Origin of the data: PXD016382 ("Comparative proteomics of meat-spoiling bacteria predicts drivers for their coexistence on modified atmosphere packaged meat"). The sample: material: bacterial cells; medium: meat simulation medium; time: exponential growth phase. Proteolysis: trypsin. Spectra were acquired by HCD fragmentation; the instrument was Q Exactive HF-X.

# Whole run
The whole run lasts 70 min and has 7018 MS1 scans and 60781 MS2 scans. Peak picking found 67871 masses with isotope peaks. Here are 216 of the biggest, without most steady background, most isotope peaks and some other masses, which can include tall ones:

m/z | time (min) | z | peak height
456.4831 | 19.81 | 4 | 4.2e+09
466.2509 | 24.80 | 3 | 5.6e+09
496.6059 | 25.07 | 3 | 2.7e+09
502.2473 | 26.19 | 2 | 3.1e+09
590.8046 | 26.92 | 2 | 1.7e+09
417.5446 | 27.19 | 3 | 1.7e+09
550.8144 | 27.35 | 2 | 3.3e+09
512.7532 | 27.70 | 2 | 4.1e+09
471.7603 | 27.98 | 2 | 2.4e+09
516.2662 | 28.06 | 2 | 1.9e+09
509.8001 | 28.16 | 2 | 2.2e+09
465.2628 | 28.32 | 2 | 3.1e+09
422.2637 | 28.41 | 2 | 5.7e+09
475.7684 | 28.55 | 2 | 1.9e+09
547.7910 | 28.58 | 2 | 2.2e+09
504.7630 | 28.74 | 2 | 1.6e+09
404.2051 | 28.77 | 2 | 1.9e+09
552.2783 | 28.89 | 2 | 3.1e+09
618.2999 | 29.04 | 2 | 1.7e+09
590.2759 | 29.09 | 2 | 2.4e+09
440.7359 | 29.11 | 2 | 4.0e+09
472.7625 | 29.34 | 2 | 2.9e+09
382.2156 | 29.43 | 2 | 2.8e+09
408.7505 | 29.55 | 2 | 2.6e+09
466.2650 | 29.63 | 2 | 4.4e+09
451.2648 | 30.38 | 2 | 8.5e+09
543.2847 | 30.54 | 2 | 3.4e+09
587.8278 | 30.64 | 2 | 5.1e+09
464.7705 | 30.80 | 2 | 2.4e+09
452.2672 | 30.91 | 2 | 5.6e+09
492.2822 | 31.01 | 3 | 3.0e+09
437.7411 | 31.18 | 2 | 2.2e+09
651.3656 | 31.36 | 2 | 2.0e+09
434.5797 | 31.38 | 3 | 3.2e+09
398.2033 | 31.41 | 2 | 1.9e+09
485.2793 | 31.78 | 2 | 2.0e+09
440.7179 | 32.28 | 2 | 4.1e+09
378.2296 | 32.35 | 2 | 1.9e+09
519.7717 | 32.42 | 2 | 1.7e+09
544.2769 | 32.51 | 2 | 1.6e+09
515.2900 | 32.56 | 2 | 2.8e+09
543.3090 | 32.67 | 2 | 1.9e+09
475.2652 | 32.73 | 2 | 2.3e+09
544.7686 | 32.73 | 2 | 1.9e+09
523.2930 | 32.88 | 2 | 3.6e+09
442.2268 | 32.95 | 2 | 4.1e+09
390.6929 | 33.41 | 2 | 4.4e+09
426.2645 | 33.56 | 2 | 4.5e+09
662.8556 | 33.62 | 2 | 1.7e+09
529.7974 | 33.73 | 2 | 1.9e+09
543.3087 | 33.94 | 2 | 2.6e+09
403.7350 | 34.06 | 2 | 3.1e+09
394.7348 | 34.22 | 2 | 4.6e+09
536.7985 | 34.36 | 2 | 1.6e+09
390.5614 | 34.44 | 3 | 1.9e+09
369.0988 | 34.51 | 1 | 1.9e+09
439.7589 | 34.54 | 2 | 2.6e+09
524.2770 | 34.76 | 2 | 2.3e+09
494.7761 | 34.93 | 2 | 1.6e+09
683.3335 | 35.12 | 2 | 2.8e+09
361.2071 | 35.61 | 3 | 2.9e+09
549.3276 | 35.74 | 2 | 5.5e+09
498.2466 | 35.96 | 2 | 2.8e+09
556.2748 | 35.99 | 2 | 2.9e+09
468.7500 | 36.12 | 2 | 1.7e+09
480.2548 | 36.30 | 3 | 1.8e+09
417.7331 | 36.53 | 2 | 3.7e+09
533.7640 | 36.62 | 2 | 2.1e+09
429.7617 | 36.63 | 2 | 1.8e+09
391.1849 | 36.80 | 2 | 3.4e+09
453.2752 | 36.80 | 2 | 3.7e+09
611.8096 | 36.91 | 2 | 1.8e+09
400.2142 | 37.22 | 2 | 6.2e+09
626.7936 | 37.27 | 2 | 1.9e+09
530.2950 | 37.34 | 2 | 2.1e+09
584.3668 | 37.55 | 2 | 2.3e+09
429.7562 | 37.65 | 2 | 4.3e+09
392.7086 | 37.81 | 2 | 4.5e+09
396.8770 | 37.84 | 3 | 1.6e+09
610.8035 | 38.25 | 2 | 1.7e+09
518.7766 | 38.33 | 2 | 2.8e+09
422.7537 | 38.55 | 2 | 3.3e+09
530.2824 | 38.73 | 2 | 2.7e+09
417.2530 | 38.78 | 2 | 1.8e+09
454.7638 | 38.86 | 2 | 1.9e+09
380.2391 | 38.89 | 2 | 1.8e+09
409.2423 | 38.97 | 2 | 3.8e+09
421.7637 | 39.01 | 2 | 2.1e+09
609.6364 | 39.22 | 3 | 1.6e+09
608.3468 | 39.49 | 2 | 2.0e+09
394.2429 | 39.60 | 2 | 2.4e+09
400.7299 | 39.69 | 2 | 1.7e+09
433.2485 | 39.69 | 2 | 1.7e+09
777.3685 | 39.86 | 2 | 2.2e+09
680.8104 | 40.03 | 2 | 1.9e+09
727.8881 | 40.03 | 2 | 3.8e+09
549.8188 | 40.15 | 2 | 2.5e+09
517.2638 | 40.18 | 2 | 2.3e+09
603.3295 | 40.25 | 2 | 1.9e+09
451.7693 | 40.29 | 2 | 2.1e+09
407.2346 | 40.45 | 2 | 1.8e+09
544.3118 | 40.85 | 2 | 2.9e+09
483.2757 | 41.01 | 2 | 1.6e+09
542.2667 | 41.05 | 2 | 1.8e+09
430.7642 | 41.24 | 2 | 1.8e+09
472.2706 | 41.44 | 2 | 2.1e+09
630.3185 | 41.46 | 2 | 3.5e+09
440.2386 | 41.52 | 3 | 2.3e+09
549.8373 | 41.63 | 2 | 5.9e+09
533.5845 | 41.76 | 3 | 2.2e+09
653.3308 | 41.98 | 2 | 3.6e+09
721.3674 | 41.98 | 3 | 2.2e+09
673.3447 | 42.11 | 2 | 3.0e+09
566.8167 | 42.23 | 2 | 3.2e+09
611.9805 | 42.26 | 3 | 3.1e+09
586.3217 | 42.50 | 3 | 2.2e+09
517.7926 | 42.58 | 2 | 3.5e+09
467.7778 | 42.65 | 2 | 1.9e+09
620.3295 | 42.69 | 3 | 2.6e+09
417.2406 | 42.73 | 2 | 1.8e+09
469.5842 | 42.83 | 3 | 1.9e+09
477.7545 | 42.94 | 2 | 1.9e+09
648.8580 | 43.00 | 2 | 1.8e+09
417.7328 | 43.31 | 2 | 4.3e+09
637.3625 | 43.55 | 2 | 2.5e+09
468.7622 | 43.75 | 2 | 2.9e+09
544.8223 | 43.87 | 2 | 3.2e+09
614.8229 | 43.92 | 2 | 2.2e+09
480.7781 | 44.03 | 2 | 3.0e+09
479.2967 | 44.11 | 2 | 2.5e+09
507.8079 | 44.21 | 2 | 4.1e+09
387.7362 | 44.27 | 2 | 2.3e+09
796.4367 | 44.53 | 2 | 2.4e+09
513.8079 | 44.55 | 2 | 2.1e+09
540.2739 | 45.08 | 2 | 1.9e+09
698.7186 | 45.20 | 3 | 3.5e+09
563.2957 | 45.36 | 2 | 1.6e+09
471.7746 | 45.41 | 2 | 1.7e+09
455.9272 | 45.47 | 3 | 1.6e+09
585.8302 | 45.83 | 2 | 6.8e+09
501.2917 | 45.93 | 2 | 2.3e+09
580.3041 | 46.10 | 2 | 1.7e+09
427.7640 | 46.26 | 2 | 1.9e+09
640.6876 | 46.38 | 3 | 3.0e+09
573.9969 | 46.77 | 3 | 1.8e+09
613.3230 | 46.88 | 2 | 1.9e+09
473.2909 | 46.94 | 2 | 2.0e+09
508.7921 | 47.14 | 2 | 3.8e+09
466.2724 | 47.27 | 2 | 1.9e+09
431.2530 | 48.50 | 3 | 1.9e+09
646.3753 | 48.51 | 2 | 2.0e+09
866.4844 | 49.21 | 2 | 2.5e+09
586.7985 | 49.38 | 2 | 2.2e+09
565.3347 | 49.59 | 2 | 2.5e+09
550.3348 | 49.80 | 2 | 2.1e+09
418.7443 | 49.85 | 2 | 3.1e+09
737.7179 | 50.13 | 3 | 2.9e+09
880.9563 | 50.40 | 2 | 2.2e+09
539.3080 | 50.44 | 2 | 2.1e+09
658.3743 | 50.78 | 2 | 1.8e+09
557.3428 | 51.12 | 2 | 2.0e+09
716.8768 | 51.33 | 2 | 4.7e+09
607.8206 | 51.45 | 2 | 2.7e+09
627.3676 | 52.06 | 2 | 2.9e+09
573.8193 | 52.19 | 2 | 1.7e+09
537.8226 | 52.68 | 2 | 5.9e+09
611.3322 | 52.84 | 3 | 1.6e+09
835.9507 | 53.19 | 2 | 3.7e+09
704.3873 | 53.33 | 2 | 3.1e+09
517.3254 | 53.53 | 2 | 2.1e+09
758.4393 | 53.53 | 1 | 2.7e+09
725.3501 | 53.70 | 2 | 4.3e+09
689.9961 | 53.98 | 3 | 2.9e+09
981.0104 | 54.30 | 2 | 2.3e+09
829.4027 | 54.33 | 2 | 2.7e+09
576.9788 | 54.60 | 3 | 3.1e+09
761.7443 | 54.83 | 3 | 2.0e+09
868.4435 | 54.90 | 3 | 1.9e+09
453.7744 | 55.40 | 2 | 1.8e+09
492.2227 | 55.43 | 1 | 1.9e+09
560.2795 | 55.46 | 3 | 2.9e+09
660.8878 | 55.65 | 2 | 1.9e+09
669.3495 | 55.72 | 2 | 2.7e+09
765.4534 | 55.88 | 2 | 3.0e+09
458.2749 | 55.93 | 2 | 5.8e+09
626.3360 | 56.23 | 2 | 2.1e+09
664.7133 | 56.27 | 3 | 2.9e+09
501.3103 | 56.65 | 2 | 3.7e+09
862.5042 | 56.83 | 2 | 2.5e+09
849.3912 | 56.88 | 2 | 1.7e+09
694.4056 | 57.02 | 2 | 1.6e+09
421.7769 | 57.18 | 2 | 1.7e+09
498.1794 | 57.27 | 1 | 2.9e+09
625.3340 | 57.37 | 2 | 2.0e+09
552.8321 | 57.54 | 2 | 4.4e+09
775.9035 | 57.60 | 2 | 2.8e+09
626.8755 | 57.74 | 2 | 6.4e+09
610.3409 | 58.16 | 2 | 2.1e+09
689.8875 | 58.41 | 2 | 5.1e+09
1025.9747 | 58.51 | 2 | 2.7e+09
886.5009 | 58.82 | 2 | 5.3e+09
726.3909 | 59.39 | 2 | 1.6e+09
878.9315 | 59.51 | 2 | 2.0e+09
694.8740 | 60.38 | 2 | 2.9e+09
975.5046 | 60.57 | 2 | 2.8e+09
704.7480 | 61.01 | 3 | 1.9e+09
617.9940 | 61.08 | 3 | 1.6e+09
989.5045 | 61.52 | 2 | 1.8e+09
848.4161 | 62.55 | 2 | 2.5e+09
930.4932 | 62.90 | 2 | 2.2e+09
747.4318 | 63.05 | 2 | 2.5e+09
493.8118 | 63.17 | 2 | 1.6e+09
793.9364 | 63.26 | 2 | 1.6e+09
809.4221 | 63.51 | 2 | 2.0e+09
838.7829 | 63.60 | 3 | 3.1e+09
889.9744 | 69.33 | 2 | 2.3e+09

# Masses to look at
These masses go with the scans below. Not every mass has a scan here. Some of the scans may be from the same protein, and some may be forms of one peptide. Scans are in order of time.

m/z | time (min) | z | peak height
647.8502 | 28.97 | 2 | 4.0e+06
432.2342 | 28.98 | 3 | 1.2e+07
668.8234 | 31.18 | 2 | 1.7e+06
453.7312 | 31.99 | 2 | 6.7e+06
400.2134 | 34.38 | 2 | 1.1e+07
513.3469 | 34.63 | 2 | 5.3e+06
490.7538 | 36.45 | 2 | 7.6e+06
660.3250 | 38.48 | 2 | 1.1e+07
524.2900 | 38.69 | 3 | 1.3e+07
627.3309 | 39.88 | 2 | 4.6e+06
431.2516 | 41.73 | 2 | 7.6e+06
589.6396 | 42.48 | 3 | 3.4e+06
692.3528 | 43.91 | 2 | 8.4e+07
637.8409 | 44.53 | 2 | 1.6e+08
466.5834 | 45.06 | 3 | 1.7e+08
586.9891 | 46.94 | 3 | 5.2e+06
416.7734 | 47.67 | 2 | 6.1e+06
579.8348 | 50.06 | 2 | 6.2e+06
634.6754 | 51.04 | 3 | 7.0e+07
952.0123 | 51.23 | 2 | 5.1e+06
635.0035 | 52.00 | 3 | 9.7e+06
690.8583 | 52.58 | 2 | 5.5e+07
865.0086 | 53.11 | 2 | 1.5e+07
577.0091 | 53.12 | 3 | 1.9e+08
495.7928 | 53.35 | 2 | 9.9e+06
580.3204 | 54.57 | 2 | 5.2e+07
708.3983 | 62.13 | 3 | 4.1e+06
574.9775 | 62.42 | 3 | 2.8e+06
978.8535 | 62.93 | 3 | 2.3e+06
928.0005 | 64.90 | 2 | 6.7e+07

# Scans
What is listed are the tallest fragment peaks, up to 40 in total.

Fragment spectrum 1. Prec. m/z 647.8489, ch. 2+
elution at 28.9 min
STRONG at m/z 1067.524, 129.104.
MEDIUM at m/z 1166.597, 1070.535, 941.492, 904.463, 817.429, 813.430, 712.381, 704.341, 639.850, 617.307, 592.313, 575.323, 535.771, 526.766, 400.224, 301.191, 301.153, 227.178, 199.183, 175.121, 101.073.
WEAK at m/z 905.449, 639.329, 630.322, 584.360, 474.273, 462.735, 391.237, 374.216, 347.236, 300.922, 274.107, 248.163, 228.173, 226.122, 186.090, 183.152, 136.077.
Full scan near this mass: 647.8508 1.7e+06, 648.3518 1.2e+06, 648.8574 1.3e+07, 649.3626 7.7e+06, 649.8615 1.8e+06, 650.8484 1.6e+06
Peaks accounted for: 101.073 (imm(Q)), 136.077 (imm(Y)), 175.121 (y1), 228.173 (b2), 374.216 (y3), 391.237 (b3), 617.307 (y6), 639.329 (precursor-17^2+), 704.341 (y7), 817.429 (y8), 904.463 (y9), 1067.524 (y10), 1166.597 (y11)
Assignment: KVYSLSGGEAQR [99%]
From: Bacteriocin export ABC transporter (KII88_04025, A0AB35FYL6)

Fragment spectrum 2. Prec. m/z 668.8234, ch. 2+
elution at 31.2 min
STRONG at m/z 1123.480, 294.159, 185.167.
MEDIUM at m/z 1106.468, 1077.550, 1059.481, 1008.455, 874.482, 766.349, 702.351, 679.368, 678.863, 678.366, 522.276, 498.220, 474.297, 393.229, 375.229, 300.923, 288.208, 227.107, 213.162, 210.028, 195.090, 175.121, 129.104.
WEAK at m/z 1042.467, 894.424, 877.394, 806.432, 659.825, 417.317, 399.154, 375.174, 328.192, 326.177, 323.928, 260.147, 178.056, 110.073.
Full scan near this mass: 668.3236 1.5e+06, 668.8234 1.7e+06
Peaks accounted for: 175.121 (y1), 185.167 (a2), 213.162 (b2), 288.208 (y2), 328.192 (b3), 702.351 (y6-64), 766.349 (y6), 877.394 (y7-17), 1008.455 (y8), 1059.481 (y9-64), 1106.468 (y9-17), 1123.480 (y9)
Assignment: IVDNQSM[Oxidation]DELR picked at isotope +1 [99%]
From: ABC transporter ATP-binding protein (KIJ07_03170, A0ABS7V396)

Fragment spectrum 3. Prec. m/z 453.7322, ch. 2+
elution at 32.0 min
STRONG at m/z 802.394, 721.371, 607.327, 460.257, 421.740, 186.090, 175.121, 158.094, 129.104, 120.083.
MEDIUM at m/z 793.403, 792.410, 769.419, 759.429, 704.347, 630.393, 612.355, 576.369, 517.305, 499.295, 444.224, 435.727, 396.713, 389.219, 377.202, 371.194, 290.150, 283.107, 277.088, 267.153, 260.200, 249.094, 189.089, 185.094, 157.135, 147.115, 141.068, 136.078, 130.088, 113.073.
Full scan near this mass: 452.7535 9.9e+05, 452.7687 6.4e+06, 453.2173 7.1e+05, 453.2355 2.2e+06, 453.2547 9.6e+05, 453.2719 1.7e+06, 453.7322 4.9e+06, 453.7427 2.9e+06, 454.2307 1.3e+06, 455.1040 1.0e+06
Peaks accounted for: 120.083 (imm(F)), 158.094 (a2), 175.121 (y1), 186.090 (b2), 283.107 (b3-17), 290.150 (y2), 389.219 (y3), 396.713 (y7^2+), 460.257 (y4), 607.327 (y5), 704.347 (y6-17), 721.371 (y6), 792.410 (y7)
Assignment: NANFAVDR [99%]
From: ABC transporter ATP-binding protein (KIJ07_03170, A0ABS7V396)

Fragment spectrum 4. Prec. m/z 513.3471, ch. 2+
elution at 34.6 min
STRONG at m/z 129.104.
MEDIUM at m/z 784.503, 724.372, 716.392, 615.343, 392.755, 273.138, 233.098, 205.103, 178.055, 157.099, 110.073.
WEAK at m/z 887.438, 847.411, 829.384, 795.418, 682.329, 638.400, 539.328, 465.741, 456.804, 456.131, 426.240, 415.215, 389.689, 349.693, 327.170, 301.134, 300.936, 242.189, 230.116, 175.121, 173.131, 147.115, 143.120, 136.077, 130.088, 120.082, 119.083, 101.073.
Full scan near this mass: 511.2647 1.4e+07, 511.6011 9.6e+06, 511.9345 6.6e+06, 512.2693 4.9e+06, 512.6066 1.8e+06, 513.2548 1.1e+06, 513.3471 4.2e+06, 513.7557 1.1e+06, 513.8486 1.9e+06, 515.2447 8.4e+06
Peaks accounted for: 101.073 (imm(Q)), 129.104 (y1-18), 130.088 (y1-17), 147.115 (y1), 242.189 (b2), 392.755 (y7^2+), 456.804 (y8^2+), 784.503 (y7)
Assignment: IKPTQVLVK [60%]
From: NADP-dependent oxidoreductase (KII88_08345, A0AB35G199), if the peptide is right

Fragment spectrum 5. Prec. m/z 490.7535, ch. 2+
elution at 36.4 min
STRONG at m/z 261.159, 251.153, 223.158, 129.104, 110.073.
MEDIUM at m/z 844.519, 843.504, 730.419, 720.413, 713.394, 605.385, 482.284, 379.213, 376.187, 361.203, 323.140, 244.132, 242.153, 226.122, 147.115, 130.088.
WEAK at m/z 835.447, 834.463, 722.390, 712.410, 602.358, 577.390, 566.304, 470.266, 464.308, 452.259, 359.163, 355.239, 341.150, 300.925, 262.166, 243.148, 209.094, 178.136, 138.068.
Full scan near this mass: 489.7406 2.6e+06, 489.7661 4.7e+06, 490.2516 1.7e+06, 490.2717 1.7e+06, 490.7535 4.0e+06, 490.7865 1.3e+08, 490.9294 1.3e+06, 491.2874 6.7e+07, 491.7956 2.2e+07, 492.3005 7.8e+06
Peaks accounted for: no ion series assigned
Assignment: no reliable match

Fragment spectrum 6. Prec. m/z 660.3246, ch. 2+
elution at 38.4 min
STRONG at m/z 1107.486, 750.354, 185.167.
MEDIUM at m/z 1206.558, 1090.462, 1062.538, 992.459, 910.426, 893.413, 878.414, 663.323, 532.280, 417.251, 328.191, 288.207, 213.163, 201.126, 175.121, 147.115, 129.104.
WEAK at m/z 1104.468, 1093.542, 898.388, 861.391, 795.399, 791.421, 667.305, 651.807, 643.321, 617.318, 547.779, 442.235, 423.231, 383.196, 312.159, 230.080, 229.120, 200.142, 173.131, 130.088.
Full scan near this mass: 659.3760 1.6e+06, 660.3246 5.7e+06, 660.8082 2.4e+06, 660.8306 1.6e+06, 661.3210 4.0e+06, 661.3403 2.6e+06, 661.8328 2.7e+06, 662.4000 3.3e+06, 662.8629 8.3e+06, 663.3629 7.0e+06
Peaks accounted for: 175.121 (y1), 185.167 (a2), 213.163 (b2), 230.080 (internal DN), 288.207 (y2), 328.191 (b3), 417.251 (y3), 442.235 (b4), 532.280 (y4), 651.807 (precursor-17^2+), 663.323 (y5), 750.354 (y6), 861.391 (y7-17), 878.414 (y7), 992.459 (y8), 1090.462 (y9-17), 1107.486 (y9), 1206.558 (y10)
Assignment: IVDNQSMDELR [99%]
From: ABC transporter ATP-binding protein (KIJ07_03170, A0ABS7V396)

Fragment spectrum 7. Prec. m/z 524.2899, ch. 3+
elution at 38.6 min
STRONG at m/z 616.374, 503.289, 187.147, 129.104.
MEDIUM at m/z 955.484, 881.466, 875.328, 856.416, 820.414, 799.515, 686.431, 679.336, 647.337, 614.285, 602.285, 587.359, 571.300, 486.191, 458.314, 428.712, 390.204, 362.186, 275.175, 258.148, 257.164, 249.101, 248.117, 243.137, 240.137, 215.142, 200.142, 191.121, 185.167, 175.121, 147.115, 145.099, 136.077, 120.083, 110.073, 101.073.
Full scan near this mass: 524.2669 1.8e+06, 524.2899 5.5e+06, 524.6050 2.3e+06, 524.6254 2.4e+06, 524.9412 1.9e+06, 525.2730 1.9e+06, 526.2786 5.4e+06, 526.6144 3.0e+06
Peaks accounted for: 101.073 (imm(Q)), 129.104 (y1-18), 147.115 (y1), 215.142 (a2), 243.137 (b2), 257.164 (y2-18), 258.148 (y2-17), 275.175 (y2), 390.204 (y3), 428.712 (b8^2+), 486.191 (internal PDTGD), 503.289 (y4), 616.374 (y5), 856.416 (b8), 955.484 (b9)
Assignment: IEKPDTGDVLIDQK [99%]
From: Bacteriocin export ABC transporter (KII88_04025, A0AB35FYL6)

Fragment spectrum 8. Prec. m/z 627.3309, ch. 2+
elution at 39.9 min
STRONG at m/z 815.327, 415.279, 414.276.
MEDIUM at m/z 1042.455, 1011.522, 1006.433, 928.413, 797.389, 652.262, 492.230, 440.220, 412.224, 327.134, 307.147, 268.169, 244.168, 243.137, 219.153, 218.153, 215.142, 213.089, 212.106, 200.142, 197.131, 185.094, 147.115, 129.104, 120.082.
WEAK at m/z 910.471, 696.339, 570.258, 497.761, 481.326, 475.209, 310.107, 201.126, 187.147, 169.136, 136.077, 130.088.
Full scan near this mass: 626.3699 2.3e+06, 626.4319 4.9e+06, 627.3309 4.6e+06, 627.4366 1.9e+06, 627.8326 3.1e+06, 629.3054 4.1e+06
Peaks accounted for: 120.082 (imm(F)), 129.104 (y1-18), 130.088 (y1-17), 147.115 (y1), 215.142 (a2), 243.137 (b2), 696.339 (y7), 797.389 (y8), 910.471 (y9), 1011.522 (y10)
Assignment: IETLTNSSGFGK [90%]
From: Type II-A CRISPR-associated protein Csn2 (csn2, A0AB35FZC5)

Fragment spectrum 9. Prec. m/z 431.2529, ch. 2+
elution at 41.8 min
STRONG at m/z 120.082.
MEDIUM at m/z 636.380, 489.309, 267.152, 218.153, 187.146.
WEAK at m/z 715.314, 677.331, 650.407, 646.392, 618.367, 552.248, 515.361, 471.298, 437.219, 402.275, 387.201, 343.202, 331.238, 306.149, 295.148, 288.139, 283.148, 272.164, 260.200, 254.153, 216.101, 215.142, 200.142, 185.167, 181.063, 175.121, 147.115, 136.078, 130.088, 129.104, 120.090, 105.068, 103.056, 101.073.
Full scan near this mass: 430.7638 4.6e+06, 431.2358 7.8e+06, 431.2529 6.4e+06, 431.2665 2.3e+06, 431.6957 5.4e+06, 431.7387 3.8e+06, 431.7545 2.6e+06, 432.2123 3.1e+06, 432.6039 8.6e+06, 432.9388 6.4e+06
Peaks accounted for: 101.073 (imm(Q)), 129.104 (y1-18), 130.088 (y1-17), 147.115 (y1), 216.101 (b2), 260.200 (y2), 331.238 (y3), 402.275 (y4), 515.361 (y5)
Assignment: SQMLAALK [90%]
From: Bacteriocin export ABC transporter (KII88_04025, A0AB35FYL6)

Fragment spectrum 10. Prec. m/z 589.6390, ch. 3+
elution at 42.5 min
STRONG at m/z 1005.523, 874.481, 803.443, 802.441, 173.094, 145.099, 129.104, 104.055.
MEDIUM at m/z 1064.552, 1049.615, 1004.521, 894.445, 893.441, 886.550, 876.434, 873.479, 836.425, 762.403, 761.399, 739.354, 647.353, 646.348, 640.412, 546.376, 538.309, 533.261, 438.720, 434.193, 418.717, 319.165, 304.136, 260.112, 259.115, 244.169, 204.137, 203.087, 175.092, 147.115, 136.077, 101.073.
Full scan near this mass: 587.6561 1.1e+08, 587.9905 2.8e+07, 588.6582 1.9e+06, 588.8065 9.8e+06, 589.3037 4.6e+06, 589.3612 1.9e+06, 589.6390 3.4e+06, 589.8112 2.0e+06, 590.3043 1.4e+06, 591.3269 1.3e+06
Peaks accounted for: no ion series assigned
Assignment: unknown

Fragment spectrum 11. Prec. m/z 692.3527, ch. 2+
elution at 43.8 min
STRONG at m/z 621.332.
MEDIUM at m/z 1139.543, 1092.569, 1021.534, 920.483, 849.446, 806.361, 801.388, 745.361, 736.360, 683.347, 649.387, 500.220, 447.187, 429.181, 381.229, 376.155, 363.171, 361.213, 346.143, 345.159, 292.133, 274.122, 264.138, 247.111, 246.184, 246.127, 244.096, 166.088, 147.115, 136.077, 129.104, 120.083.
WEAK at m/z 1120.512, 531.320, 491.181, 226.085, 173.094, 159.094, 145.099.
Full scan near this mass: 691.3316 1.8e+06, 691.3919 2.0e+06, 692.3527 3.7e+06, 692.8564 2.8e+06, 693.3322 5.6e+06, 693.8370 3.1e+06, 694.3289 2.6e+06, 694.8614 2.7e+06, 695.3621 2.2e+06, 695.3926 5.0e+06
Peaks accounted for: 129.104 (y1-18), 136.077 (imm(Y)), 145.099 (internal AT-28), 147.115 (y1), 173.094 (internal AT), 246.184 (y2), 361.213 (y3), 376.155 (internal DPY), 491.181 (internal DPYD), 621.332 (y5), 683.347 (precursor-18^2+), 736.360 (y6), 849.446 (y7), 920.483 (y8), 1021.534 (y9), 1092.569 (y10), 1120.512 (b10-18)
Assignment: [Delta:H(2)C(2)]-QHATAIDPYDVK [85%]
From: NADP-dependent oxidoreductase (KII88_08345, A0AB35G199)

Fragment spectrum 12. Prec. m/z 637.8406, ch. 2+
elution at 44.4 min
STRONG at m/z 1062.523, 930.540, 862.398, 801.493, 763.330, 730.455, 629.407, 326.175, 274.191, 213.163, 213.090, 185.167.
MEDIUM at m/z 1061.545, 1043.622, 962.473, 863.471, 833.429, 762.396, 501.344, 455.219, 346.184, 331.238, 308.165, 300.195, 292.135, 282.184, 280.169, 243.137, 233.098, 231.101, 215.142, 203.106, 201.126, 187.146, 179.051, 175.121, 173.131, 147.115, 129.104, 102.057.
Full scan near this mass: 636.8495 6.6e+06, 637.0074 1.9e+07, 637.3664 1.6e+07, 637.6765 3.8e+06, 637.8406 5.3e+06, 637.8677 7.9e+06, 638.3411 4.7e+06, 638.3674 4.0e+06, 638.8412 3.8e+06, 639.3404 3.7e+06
Peaks accounted for: 175.121 (y1), 185.167 (a2), 213.163 (b2), 274.191 (y2), 282.184 (b3-18), 300.195 (b3), 763.330 (y7), 862.398 (y8), 1062.523 (y10)
Assignment: LVSLVGDDSDVR [99%]
From: NADP-dependent oxidoreductase (KII88_08345, A0AB35G199)
Probably co-isolated: ETLEATGAAVALK, 2+, precursor 637.36. Ions: 147.115 (y1), 231.101 (b2), 331.238 (y3), 501.344 (y5), 629.407 (y7), 730.455 (y8), 801.493 (y9), 930.540 (y10), 1043.622 (y11)

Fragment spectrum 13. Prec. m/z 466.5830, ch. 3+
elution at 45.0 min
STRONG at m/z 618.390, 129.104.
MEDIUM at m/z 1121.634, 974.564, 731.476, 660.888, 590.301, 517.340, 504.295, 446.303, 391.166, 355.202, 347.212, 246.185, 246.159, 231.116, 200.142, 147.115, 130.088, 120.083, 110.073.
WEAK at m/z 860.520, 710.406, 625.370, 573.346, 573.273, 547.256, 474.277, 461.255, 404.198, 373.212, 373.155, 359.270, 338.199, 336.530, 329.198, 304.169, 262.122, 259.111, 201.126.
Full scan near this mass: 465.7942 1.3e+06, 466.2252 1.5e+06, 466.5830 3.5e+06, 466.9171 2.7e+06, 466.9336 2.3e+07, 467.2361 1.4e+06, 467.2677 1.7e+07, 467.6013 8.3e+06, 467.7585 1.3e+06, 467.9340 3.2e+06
Peaks accounted for: 110.073 (imm(H)), 120.083 (imm(F)), 246.159 (y2), 259.111 (b2-17), 336.530 (y9^3+), 373.155 (b3-18), 391.166 (b3), 404.198 (b7-18^2+), 474.277 (y4), 504.295 (y9^2+), 573.346 (y5), 710.406 (y6)
Assignment: QFDPSLHVIDAR [90%]
From: NADP-dependent oxidoreductase (KII88_08345, A0AB35G199)

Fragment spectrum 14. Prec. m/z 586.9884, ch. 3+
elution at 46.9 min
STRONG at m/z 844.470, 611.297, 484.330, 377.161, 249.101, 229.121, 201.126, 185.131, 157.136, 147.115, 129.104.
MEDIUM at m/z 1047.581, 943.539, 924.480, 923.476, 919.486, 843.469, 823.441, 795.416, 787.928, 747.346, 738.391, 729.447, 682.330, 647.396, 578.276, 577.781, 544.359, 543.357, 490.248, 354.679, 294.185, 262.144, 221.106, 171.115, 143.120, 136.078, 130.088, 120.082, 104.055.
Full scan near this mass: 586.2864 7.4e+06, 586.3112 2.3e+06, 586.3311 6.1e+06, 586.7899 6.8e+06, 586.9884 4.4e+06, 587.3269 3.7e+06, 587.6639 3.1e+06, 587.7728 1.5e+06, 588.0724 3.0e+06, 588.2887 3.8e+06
Peaks accounted for: 104.055 (imm(M)), 136.078 (imm(Y)), 249.101 (b2-17), 484.330 (y4), 647.396 (y5), 738.391 (y13-18^2+)
Assignment: QHVIVSESTMYPVLR [60%]
From: PadR family transcriptional regulator (KII88_02250, A0AB35FY03), if the peptide is right

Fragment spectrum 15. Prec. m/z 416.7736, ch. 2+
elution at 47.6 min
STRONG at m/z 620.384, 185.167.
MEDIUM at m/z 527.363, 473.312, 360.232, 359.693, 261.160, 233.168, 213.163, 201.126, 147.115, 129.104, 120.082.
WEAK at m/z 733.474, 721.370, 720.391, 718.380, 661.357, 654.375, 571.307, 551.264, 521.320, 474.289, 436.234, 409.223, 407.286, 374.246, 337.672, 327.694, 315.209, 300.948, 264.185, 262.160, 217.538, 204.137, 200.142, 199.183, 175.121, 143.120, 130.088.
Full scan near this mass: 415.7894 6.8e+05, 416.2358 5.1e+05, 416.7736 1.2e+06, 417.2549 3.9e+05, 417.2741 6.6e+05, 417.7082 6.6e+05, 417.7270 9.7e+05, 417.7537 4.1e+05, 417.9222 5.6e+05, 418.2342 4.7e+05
Peaks accounted for: 120.082 (imm(F)), 129.104 (y1-18), 130.088 (y1-17), 147.115 (y1), 185.167 (a2), 204.137 (y2), 213.163 (b2), 261.160 (y3), 360.232 (b3), 374.246 (internal IFI), 473.312 (b4), 620.384 (y6), 733.474 (y7)
Assignment: VIFIVGGK [99%]
From: ABC transporter ATP-binding protein (KIJ07_03170, A0ABS7V396)

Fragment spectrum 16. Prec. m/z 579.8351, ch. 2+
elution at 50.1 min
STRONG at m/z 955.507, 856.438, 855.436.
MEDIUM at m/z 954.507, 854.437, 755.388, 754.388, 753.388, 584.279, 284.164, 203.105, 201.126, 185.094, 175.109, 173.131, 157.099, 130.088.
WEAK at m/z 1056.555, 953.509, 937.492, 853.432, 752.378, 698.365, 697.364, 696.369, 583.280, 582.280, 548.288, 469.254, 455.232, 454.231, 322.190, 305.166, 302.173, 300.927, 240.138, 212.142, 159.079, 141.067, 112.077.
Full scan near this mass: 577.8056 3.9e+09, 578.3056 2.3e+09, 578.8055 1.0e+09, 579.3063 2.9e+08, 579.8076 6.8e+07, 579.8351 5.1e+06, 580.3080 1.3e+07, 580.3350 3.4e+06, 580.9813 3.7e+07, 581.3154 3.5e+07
Peaks accounted for: 302.173 (y5^2+)
Assignment: QVNLTLDLSR [40%]; alternatively AKILSENVER [10%]
Another sequence also explains some of the peaks.
From: Bacteriocin export ABC transporter (KII88_04025, A0AB35FYL6), if the peptide is right

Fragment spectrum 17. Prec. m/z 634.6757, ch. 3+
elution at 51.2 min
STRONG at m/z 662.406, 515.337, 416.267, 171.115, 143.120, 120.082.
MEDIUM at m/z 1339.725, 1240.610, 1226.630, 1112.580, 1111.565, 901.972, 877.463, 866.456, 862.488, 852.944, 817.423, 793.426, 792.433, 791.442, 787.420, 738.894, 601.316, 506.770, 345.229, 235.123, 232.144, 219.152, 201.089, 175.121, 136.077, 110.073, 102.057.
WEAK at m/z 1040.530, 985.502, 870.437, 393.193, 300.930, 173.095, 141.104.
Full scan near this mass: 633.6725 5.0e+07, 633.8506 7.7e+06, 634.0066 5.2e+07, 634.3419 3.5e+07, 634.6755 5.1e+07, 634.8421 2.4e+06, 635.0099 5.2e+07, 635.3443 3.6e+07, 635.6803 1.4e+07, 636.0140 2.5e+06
Peaks accounted for: 102.057 (imm(E)), 110.073 (imm(H)), 120.082 (imm(F)), 136.077 (imm(Y)), 143.120 (a2), 171.115 (b2), 173.095 (internal AE-28), 175.121 (y1), 201.089 (internal AE), 232.144 (y2), 235.123 (internal PH), 345.229 (y3), 393.193 (internal ASPH), 416.267 (y4), 515.337 (y5), 662.406 (y6), 738.894 (y13^2+), 787.420 (y14^2+), 862.488 (y8), 866.456 (y16^2+), 877.463 (b9), 901.972 (y17^2+), 1040.530 (b10), 1111.565 (b11), 1112.580 (y10), 1226.630 (y11), 1240.610 (b12), 1339.725 (y12)
Assignment: VAASPHLNSYAEFVALGR [99%]
From: NADP-dependent oxidoreductase (KII88_08345, A0AB35G199)

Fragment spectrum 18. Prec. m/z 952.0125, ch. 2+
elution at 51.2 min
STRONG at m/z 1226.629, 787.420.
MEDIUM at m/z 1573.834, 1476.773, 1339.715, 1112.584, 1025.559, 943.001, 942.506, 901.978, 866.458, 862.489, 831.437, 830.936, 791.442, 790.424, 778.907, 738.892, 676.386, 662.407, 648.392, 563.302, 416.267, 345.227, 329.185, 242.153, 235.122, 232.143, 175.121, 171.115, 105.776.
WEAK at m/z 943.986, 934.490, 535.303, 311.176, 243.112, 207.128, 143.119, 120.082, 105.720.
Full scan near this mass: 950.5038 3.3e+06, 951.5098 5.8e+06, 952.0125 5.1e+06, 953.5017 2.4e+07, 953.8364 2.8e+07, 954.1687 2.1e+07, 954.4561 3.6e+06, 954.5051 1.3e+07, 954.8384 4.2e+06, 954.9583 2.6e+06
Peaks accounted for: 120.082 (imm(F)), 143.119 (a2), 171.115 (b2), 175.121 (y1), 207.128 (internal PH-28), 232.143 (y2), 235.122 (internal PH), 242.153 (b3), 311.176 (b4-18), 329.185 (b4), 345.227 (y3), 416.267 (y4), 535.303 (a6), 563.302 (b6), 648.392 (a7), 662.407 (y6), 676.386 (b7), 738.892 (y13^2+), 778.907 (y14-17^2+), 787.420 (y14^2+), 790.424 (b8), 791.442 (y7), 830.936 (y15^2+), 831.437 (y15^2+ isotope), 862.489 (y8), 866.458 (y16^2+), 901.978 (y17^2+), 942.506 (precursor-18^2+), 943.001 (precursor-17^2+), 1025.559 (y9), 1112.584 (y10), 1226.629 (y11), 1339.715 (y12), 1476.773 (y13), 1573.834 (y14)
Assignment: VAASPHLNSYAEFVALGR picked at isotope +1 [99%]
From: NADP-dependent oxidoreductase (KII88_08345, A0AB35G199)

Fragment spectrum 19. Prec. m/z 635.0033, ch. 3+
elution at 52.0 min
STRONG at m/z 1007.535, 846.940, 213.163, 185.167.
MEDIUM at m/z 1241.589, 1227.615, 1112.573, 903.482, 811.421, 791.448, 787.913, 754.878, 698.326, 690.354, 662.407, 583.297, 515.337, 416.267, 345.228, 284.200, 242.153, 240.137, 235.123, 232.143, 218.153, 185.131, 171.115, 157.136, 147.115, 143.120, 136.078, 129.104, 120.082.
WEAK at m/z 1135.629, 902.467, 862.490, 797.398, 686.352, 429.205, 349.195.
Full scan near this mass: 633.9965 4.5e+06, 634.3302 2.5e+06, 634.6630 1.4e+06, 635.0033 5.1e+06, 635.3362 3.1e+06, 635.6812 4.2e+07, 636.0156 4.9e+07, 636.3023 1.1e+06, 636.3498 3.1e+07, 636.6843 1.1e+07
Against scan 17, the neutral mass is about 0.98 Da heavier. The peaks in common include scan 17's b2, y2, y3, y4, y5, y6 and y8. Shifted by that mass, divided by the ion's charge: scan 17's b12 to 1241.589, y11 to 1227.615, y14^2+ to 787.913, y17^2+ to 902.467.
Peaks accounted for: 120.082 (imm(F)), 136.078 (imm(Y)), 143.120 (a2), 157.136 (internal AL-28), 171.115 (b2), 185.131 (internal AL), 232.143 (y2), 235.123 (internal PH), 242.153 (b3), 284.200 (internal VAL), 345.228 (y3), 416.267 (y4), 515.337 (y5), 662.407 (y6), 787.913 (y14^2+), 791.448 (y7), 862.490 (y8), 902.467 (y17^2+), 1007.535 (y9-18), 1227.615 (y11), 1241.589 (b12)
Assignment: VAASPHLN[Deamidated]SYAEFVALGR [98%]
From: NADP-dependent oxidoreductase (KII88_08345, A0AB35G199)

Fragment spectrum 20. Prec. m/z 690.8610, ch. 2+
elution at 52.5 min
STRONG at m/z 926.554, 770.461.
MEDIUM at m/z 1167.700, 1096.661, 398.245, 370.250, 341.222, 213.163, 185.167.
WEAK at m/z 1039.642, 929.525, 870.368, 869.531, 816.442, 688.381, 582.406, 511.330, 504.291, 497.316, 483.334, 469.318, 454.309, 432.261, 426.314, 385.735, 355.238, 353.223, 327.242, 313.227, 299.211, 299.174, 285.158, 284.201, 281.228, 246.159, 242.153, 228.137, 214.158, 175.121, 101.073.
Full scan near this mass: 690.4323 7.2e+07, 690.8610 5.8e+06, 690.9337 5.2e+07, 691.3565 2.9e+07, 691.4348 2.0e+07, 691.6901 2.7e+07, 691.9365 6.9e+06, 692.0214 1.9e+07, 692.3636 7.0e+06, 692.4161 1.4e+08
Peaks accounted for: 175.121 (y1), 246.159 (y2), 504.291 (y9^2+)
Assignment: [Gln->pyro-Glu]-QFDPSLHVIDAR [50%]
From: NADP-dependent oxidoreductase (KII88_08345, A0AB35G199), if the peptide is right

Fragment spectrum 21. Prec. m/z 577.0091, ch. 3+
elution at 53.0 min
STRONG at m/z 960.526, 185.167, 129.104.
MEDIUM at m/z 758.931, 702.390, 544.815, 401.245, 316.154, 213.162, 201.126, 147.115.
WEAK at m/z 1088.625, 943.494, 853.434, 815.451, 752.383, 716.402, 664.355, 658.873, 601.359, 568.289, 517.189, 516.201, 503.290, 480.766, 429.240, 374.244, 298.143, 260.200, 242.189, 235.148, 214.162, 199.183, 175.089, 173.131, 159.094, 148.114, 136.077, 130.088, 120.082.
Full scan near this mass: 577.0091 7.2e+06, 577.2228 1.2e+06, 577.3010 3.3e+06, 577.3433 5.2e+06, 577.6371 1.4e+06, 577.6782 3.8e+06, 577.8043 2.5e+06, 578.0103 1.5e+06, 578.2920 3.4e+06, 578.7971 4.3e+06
Peaks accounted for: 120.082 (imm(F)), 129.104 (y1-18), 130.088 (y1-17), 147.115 (y1), 173.131 (internal IS-28), 185.167 (a2), 201.126 (internal IS), 213.162 (b2), 242.189 (y2-18), 260.200 (y2), 298.143 (internal ISD-18), 316.154 (internal ISD), 374.244 (y3), 429.240 (internal IISD), 480.766 (y8^2+), 503.290 (y4), 544.815 (y9^2+), 601.359 (y10^2+), 658.873 (y11^2+), 702.390 (y12^2+), 716.402 (y6), 758.931 (y13^2+), 943.494 (y8-17), 960.526 (y8), 1088.625 (y9)
Assignment: VIISDIKPFNVENLK [99%]
From: NADP-dependent oxidoreductase (KII88_08345, A0AB35G199)

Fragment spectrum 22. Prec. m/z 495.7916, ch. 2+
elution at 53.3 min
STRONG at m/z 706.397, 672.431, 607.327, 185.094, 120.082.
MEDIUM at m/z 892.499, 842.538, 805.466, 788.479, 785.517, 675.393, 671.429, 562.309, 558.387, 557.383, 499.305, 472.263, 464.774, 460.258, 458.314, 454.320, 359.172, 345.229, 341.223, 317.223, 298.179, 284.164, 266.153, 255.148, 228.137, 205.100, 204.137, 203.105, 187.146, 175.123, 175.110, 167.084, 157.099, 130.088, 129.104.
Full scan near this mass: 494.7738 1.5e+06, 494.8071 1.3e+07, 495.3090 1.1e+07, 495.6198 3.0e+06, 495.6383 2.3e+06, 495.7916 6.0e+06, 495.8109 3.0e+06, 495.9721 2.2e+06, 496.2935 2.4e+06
Peaks accounted for: 129.104 (y1-18), 130.088 (y1-17), 175.110 (a2), 185.094 (b2-18), 203.105 (b2), 204.137 (y2), 298.179 (b3-18), 317.223 (y3), 341.223 (internal LLN), 472.263 (internal LLNM), 562.309 (y5), 675.393 (y6), 788.479 (y7)
Assignment: TTLLNMIGK [99%]
From: Bacteriocin export ABC transporter (KII88_04025, A0AB35FYL6)
Probably co-isolated: FGLNVIAVR, 2+, precursor 494.81. Ions: 175.123 (y1), 205.100 (b2), 345.229 (y3), 458.314 (y4), 557.383 (y5), 671.429 (y6)

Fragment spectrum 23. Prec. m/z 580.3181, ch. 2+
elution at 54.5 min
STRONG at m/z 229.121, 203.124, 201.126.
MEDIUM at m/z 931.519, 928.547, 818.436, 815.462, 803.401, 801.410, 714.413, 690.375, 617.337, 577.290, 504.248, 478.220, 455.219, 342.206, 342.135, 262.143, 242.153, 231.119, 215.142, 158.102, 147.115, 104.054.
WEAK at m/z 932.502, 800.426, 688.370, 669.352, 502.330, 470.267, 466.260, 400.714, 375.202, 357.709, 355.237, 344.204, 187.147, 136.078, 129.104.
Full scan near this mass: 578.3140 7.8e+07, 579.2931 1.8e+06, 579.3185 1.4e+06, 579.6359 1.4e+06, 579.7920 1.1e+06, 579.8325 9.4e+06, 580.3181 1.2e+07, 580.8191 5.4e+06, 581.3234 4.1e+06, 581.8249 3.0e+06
Peaks accounted for: 129.104 (y1-18), 147.115 (y1), 201.126 (a2), 229.121 (b2), 242.153 (internal IQ), 262.143 (y2), 342.206 (b3), 355.237 (internal LIQ), 400.714 (y7-18^2+), 466.260 (y8^2+), 470.267 (b4), 478.220 (y4), 577.290 (y5), 690.375 (y6), 800.426 (y7-18), 801.410 (y7-17), 818.436 (y7), 931.519 (y8)
Assignment: DLIQLVSEDK [60%]; alternatively DLLQLVSEDK [30%]
These differ only by I and L, which have the same mass.
From: NADP-dependent oxidoreductase (KII88_08345, A0AB35G199)
Probably co-isolated: MVLTPDEILK, 2+, precursor 579.83. Ions: 231.119 (b2), 344.204 (b3), 502.330 (y4), 714.413 (y6), 815.462 (y7), 928.547 (y8)

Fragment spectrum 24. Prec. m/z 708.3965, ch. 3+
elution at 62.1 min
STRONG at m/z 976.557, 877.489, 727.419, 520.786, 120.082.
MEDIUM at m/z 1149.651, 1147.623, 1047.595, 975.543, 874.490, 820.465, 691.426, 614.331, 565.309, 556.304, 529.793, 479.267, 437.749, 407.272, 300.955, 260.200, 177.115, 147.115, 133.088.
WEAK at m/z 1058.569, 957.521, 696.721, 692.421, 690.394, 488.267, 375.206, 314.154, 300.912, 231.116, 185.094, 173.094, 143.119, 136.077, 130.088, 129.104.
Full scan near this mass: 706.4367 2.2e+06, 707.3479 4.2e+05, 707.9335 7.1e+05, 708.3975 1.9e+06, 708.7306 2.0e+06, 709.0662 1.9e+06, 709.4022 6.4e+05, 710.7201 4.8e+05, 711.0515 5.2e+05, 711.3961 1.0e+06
Peaks accounted for: 120.082 (imm(F)), 129.104 (y1-18), 130.088 (y1-17), 147.115 (y1), 173.094 (internal TA), 260.200 (y2), 375.206 (internal INF), 407.272 (y3), 437.749 (b8^2+), 479.267 (b9-18^2+), 529.793 (b10-18^2+), 565.309 (b11-18^2+), 614.331 (b6), 691.426 (y6), 727.419 (b7), 820.465 (y7), 874.490 (b8), 877.489 (y8), 957.521 (b9-18), 975.543 (b9), 976.557 (y9), 1047.595 (y10), 1058.569 (b10-18), 1147.623 (b11)
Assignment: LRGASEIFTTAVGEGINFLK [99%]
From: NADP-dependent oxidoreductase (KII88_08345, A0AB35G199)

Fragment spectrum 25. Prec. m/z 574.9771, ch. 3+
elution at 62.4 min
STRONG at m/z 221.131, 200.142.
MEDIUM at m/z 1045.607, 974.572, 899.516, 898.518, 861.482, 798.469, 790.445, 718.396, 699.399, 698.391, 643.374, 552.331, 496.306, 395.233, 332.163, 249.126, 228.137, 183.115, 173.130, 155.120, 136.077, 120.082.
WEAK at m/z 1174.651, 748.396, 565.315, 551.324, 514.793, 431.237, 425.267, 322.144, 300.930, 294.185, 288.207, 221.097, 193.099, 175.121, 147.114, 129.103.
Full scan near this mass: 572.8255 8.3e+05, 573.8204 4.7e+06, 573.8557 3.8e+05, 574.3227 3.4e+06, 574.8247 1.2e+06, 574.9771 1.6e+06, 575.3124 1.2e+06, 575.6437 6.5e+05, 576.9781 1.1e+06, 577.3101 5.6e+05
Peaks accounted for: 120.082 (imm(F)), 136.077 (imm(Y)), 175.121 (y1), 193.099 (internal GY-28), 200.142 (a2), 221.097 (internal GY), 228.137 (b2), 288.207 (y2), 322.144 (internal TGY), 425.267 (y3), 496.306 (y4), 514.793 (y9-17^2+), 643.374 (y5), 748.396 (y13^2+), 790.445 (y6), 861.482 (y7), 974.572 (y8), 1045.607 (y9), 1174.651 (y10)
Assignment: NLTGYEALAFFAHLR [99%]
From: ABC transporter ATP-binding protein (KIJ07_03170, A0ABS7V396)
Probably co-isolated: TFTVFGVTFK, 2+, precursor 573.82. Ions: 147.114 (y1), 249.126 (b2), 294.185 (y2), 395.233 (y3), 551.324 (y5), 698.391 (y6), 898.518 (y8)

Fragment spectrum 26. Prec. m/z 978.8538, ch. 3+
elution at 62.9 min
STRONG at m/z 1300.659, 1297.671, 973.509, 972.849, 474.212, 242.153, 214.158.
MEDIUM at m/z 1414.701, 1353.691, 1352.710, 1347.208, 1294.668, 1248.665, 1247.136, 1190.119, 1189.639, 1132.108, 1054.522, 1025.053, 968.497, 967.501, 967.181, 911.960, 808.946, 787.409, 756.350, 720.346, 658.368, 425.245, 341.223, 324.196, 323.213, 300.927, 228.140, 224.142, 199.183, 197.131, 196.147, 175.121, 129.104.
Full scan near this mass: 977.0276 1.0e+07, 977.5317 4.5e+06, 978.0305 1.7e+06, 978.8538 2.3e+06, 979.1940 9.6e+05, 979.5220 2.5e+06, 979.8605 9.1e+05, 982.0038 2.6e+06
Peaks accounted for: 175.121 (y1), 214.158 (a2), 224.142 (b2-18), 242.153 (b2), 323.213 (b3-18), 324.196 (b3-17), 341.223 (b3), 425.245 (b4-17), 658.368 (y5), 756.350 (b7-17), 787.409 (y6), 808.946 (b15-18^2+), 911.960 (y15^2+), 968.497 (y16^2+), 972.849 (precursor-18^3+), 973.509 (y7), 1025.053 (y17^2+), 1132.108 (y19^2+), 1189.639 (y20^2+), 1247.136 (y21^2+), 1297.671 (y22^2+), 1300.659 (y10), 1347.208 (y23^2+), 1414.701 (y11)
Assignment: QLVTDDTILIVATHNPMVWEQLNQR [99%]
From: Bacteriocin export ABC transporter (KII88_04025, A0AB35FYL6)

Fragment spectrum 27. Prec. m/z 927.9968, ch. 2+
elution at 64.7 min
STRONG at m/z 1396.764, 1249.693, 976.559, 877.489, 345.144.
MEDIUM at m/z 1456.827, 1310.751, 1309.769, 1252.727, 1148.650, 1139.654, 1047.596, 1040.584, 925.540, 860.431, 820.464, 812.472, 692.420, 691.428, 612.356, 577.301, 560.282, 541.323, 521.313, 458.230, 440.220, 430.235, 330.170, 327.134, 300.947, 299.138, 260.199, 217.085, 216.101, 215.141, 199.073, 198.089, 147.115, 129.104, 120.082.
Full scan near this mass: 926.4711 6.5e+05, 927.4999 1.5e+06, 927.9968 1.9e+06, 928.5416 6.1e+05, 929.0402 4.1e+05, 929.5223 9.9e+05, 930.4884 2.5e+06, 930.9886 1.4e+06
Peaks accounted for: 120.082 (imm(F)), 129.104 (y1-18), 147.115 (y1), 198.089 (b3-18), 199.073 (internal SE-18), 216.101 (b3), 217.085 (internal SE), 260.199 (y2), 327.134 (b4-18), 330.170 (internal SEI), 345.144 (b4), 430.235 (a5), 440.220 (b5-18), 458.230 (b5), 521.313 (y4), 691.428 (y6), 820.464 (y7), 860.431 (b9-18), 877.489 (y8), 976.559 (y9), 1047.596 (y10), 1148.650 (y11), 1249.693 (y12), 1396.764 (y13)
Assignment: GASEIFTTAVGEGINFLK picked at isotope +1 [99%]
From: NADP-dependent oxidoreductase (KII88_08345, A0AB35G199)

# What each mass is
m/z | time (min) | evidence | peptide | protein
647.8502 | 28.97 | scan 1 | KVYSLSGGEAQR | Bacteriocin export ABC transporter (A0AB35FYL6)
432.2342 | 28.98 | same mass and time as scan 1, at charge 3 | KVYSLSGGEAQR | Bacteriocin export ABC transporter (A0AB35FYL6)
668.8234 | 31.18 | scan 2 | IVDNQSM[Oxidation]DELR picked at isotope +1 | ABC transporter ATP-binding protein (A0ABS7V396)
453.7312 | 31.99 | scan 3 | NANFAVDR | ABC transporter ATP-binding protein (A0ABS7V396)
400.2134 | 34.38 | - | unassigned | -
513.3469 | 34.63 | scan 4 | IKPTQVLVK (uncertain) | NADP-dependent oxidoreductase (A0AB35G199), if the peptide is right
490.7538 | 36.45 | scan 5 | unassigned | -
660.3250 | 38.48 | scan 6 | IVDNQSMDELR | ABC transporter ATP-binding protein (A0ABS7V396)
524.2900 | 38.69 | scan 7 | IEKPDTGDVLIDQK | Bacteriocin export ABC transporter (A0AB35FYL6)
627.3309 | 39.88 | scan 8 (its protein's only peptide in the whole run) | IETLTNSSGFGK | csn2 (rests on one peptide)
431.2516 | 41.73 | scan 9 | SQMLAALK | Bacteriocin export ABC transporter (A0AB35FYL6)
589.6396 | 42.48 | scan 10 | unassigned | -
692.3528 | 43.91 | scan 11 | [Delta:H(2)C(2)]-QHATAIDPYDVK | NADP-dependent oxidoreductase (A0AB35G199)
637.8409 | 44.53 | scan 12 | LVSLVGDDSDVR | NADP-dependent oxidoreductase (A0AB35G199)
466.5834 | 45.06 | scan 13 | QFDPSLHVIDAR | NADP-dependent oxidoreductase (A0AB35G199)
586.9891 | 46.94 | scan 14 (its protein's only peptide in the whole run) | QHVIVSESTMYPVLR (uncertain) | PadR family transcriptional regulator (A0AB35FY03), if the peptide is right (rests on one peptide)
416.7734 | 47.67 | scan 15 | VIFIVGGK | ABC transporter ATP-binding protein (A0ABS7V396)
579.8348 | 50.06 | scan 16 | QVNLTLDLSR (only a guess) | Bacteriocin export ABC transporter (A0AB35FYL6), if the peptide is right
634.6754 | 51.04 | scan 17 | VAASPHLNSYAEFVALGR | NADP-dependent oxidoreductase (A0AB35G199)
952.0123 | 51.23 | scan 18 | VAASPHLNSYAEFVALGR picked at isotope +1 | NADP-dependent oxidoreductase (A0AB35G199)
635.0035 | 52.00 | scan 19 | VAASPHLN[Deamidated]SYAEFVALGR | NADP-dependent oxidoreductase (A0AB35G199)
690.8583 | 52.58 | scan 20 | [Gln->pyro-Glu]-QFDPSLHVIDAR (uncertain) | NADP-dependent oxidoreductase (A0AB35G199), if the peptide is right
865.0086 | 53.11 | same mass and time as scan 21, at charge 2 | VIISDIKPFNVENLK | NADP-dependent oxidoreductase (A0AB35G199)
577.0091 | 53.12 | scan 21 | VIISDIKPFNVENLK | NADP-dependent oxidoreductase (A0AB35G199)
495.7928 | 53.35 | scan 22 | TTLLNMIGK | Bacteriocin export ABC transporter (A0AB35FYL6)
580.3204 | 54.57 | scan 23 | DLIQLVSEDK (I or L uncertain) | NADP-dependent oxidoreductase (A0AB35G199)
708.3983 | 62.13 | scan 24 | LRGASEIFTTAVGEGINFLK | NADP-dependent oxidoreductase (A0AB35G199)
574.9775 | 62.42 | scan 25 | NLTGYEALAFFAHLR | ABC transporter ATP-binding protein (A0ABS7V396)
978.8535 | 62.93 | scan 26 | QLVTDDTILIVATHNPMVWEQLNQR | Bacteriocin export ABC transporter (A0AB35FYL6)
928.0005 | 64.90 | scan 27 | GASEIFTTAVGEGINFLK picked at isotope +1 | NADP-dependent oxidoreductase (A0AB35G199)

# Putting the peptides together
- Scans 1, 7, 9, 22 and 26: 5 peptides of Bacteriocin export ABC transporter (KII88_04025, A0AB35FYL6). These scans cover residues 41-63, 113-120, 131-142 and 179-203 of its 207 residues. Scan 16 may belong here too.
- Scans 2, 3, 6, 15 and 25: 4 peptides of ABC transporter ATP-binding protein (KIJ07_03170, A0ABS7V396). These scans cover residues 19-26, 89-103 and 201-219 of its 250 residues.
- Scans 11, 12, 13, 17, 18, 19, 21, 23, 24 and 27: 8 peptides of NADP-dependent oxidoreductase (KII88_08345, A0AB35G199). These scans cover residues 35-46, 86-103, 163-194, 231-242, 257-266 and 269-283 of its 300 residues. Scans 4 and 20 may belong here too.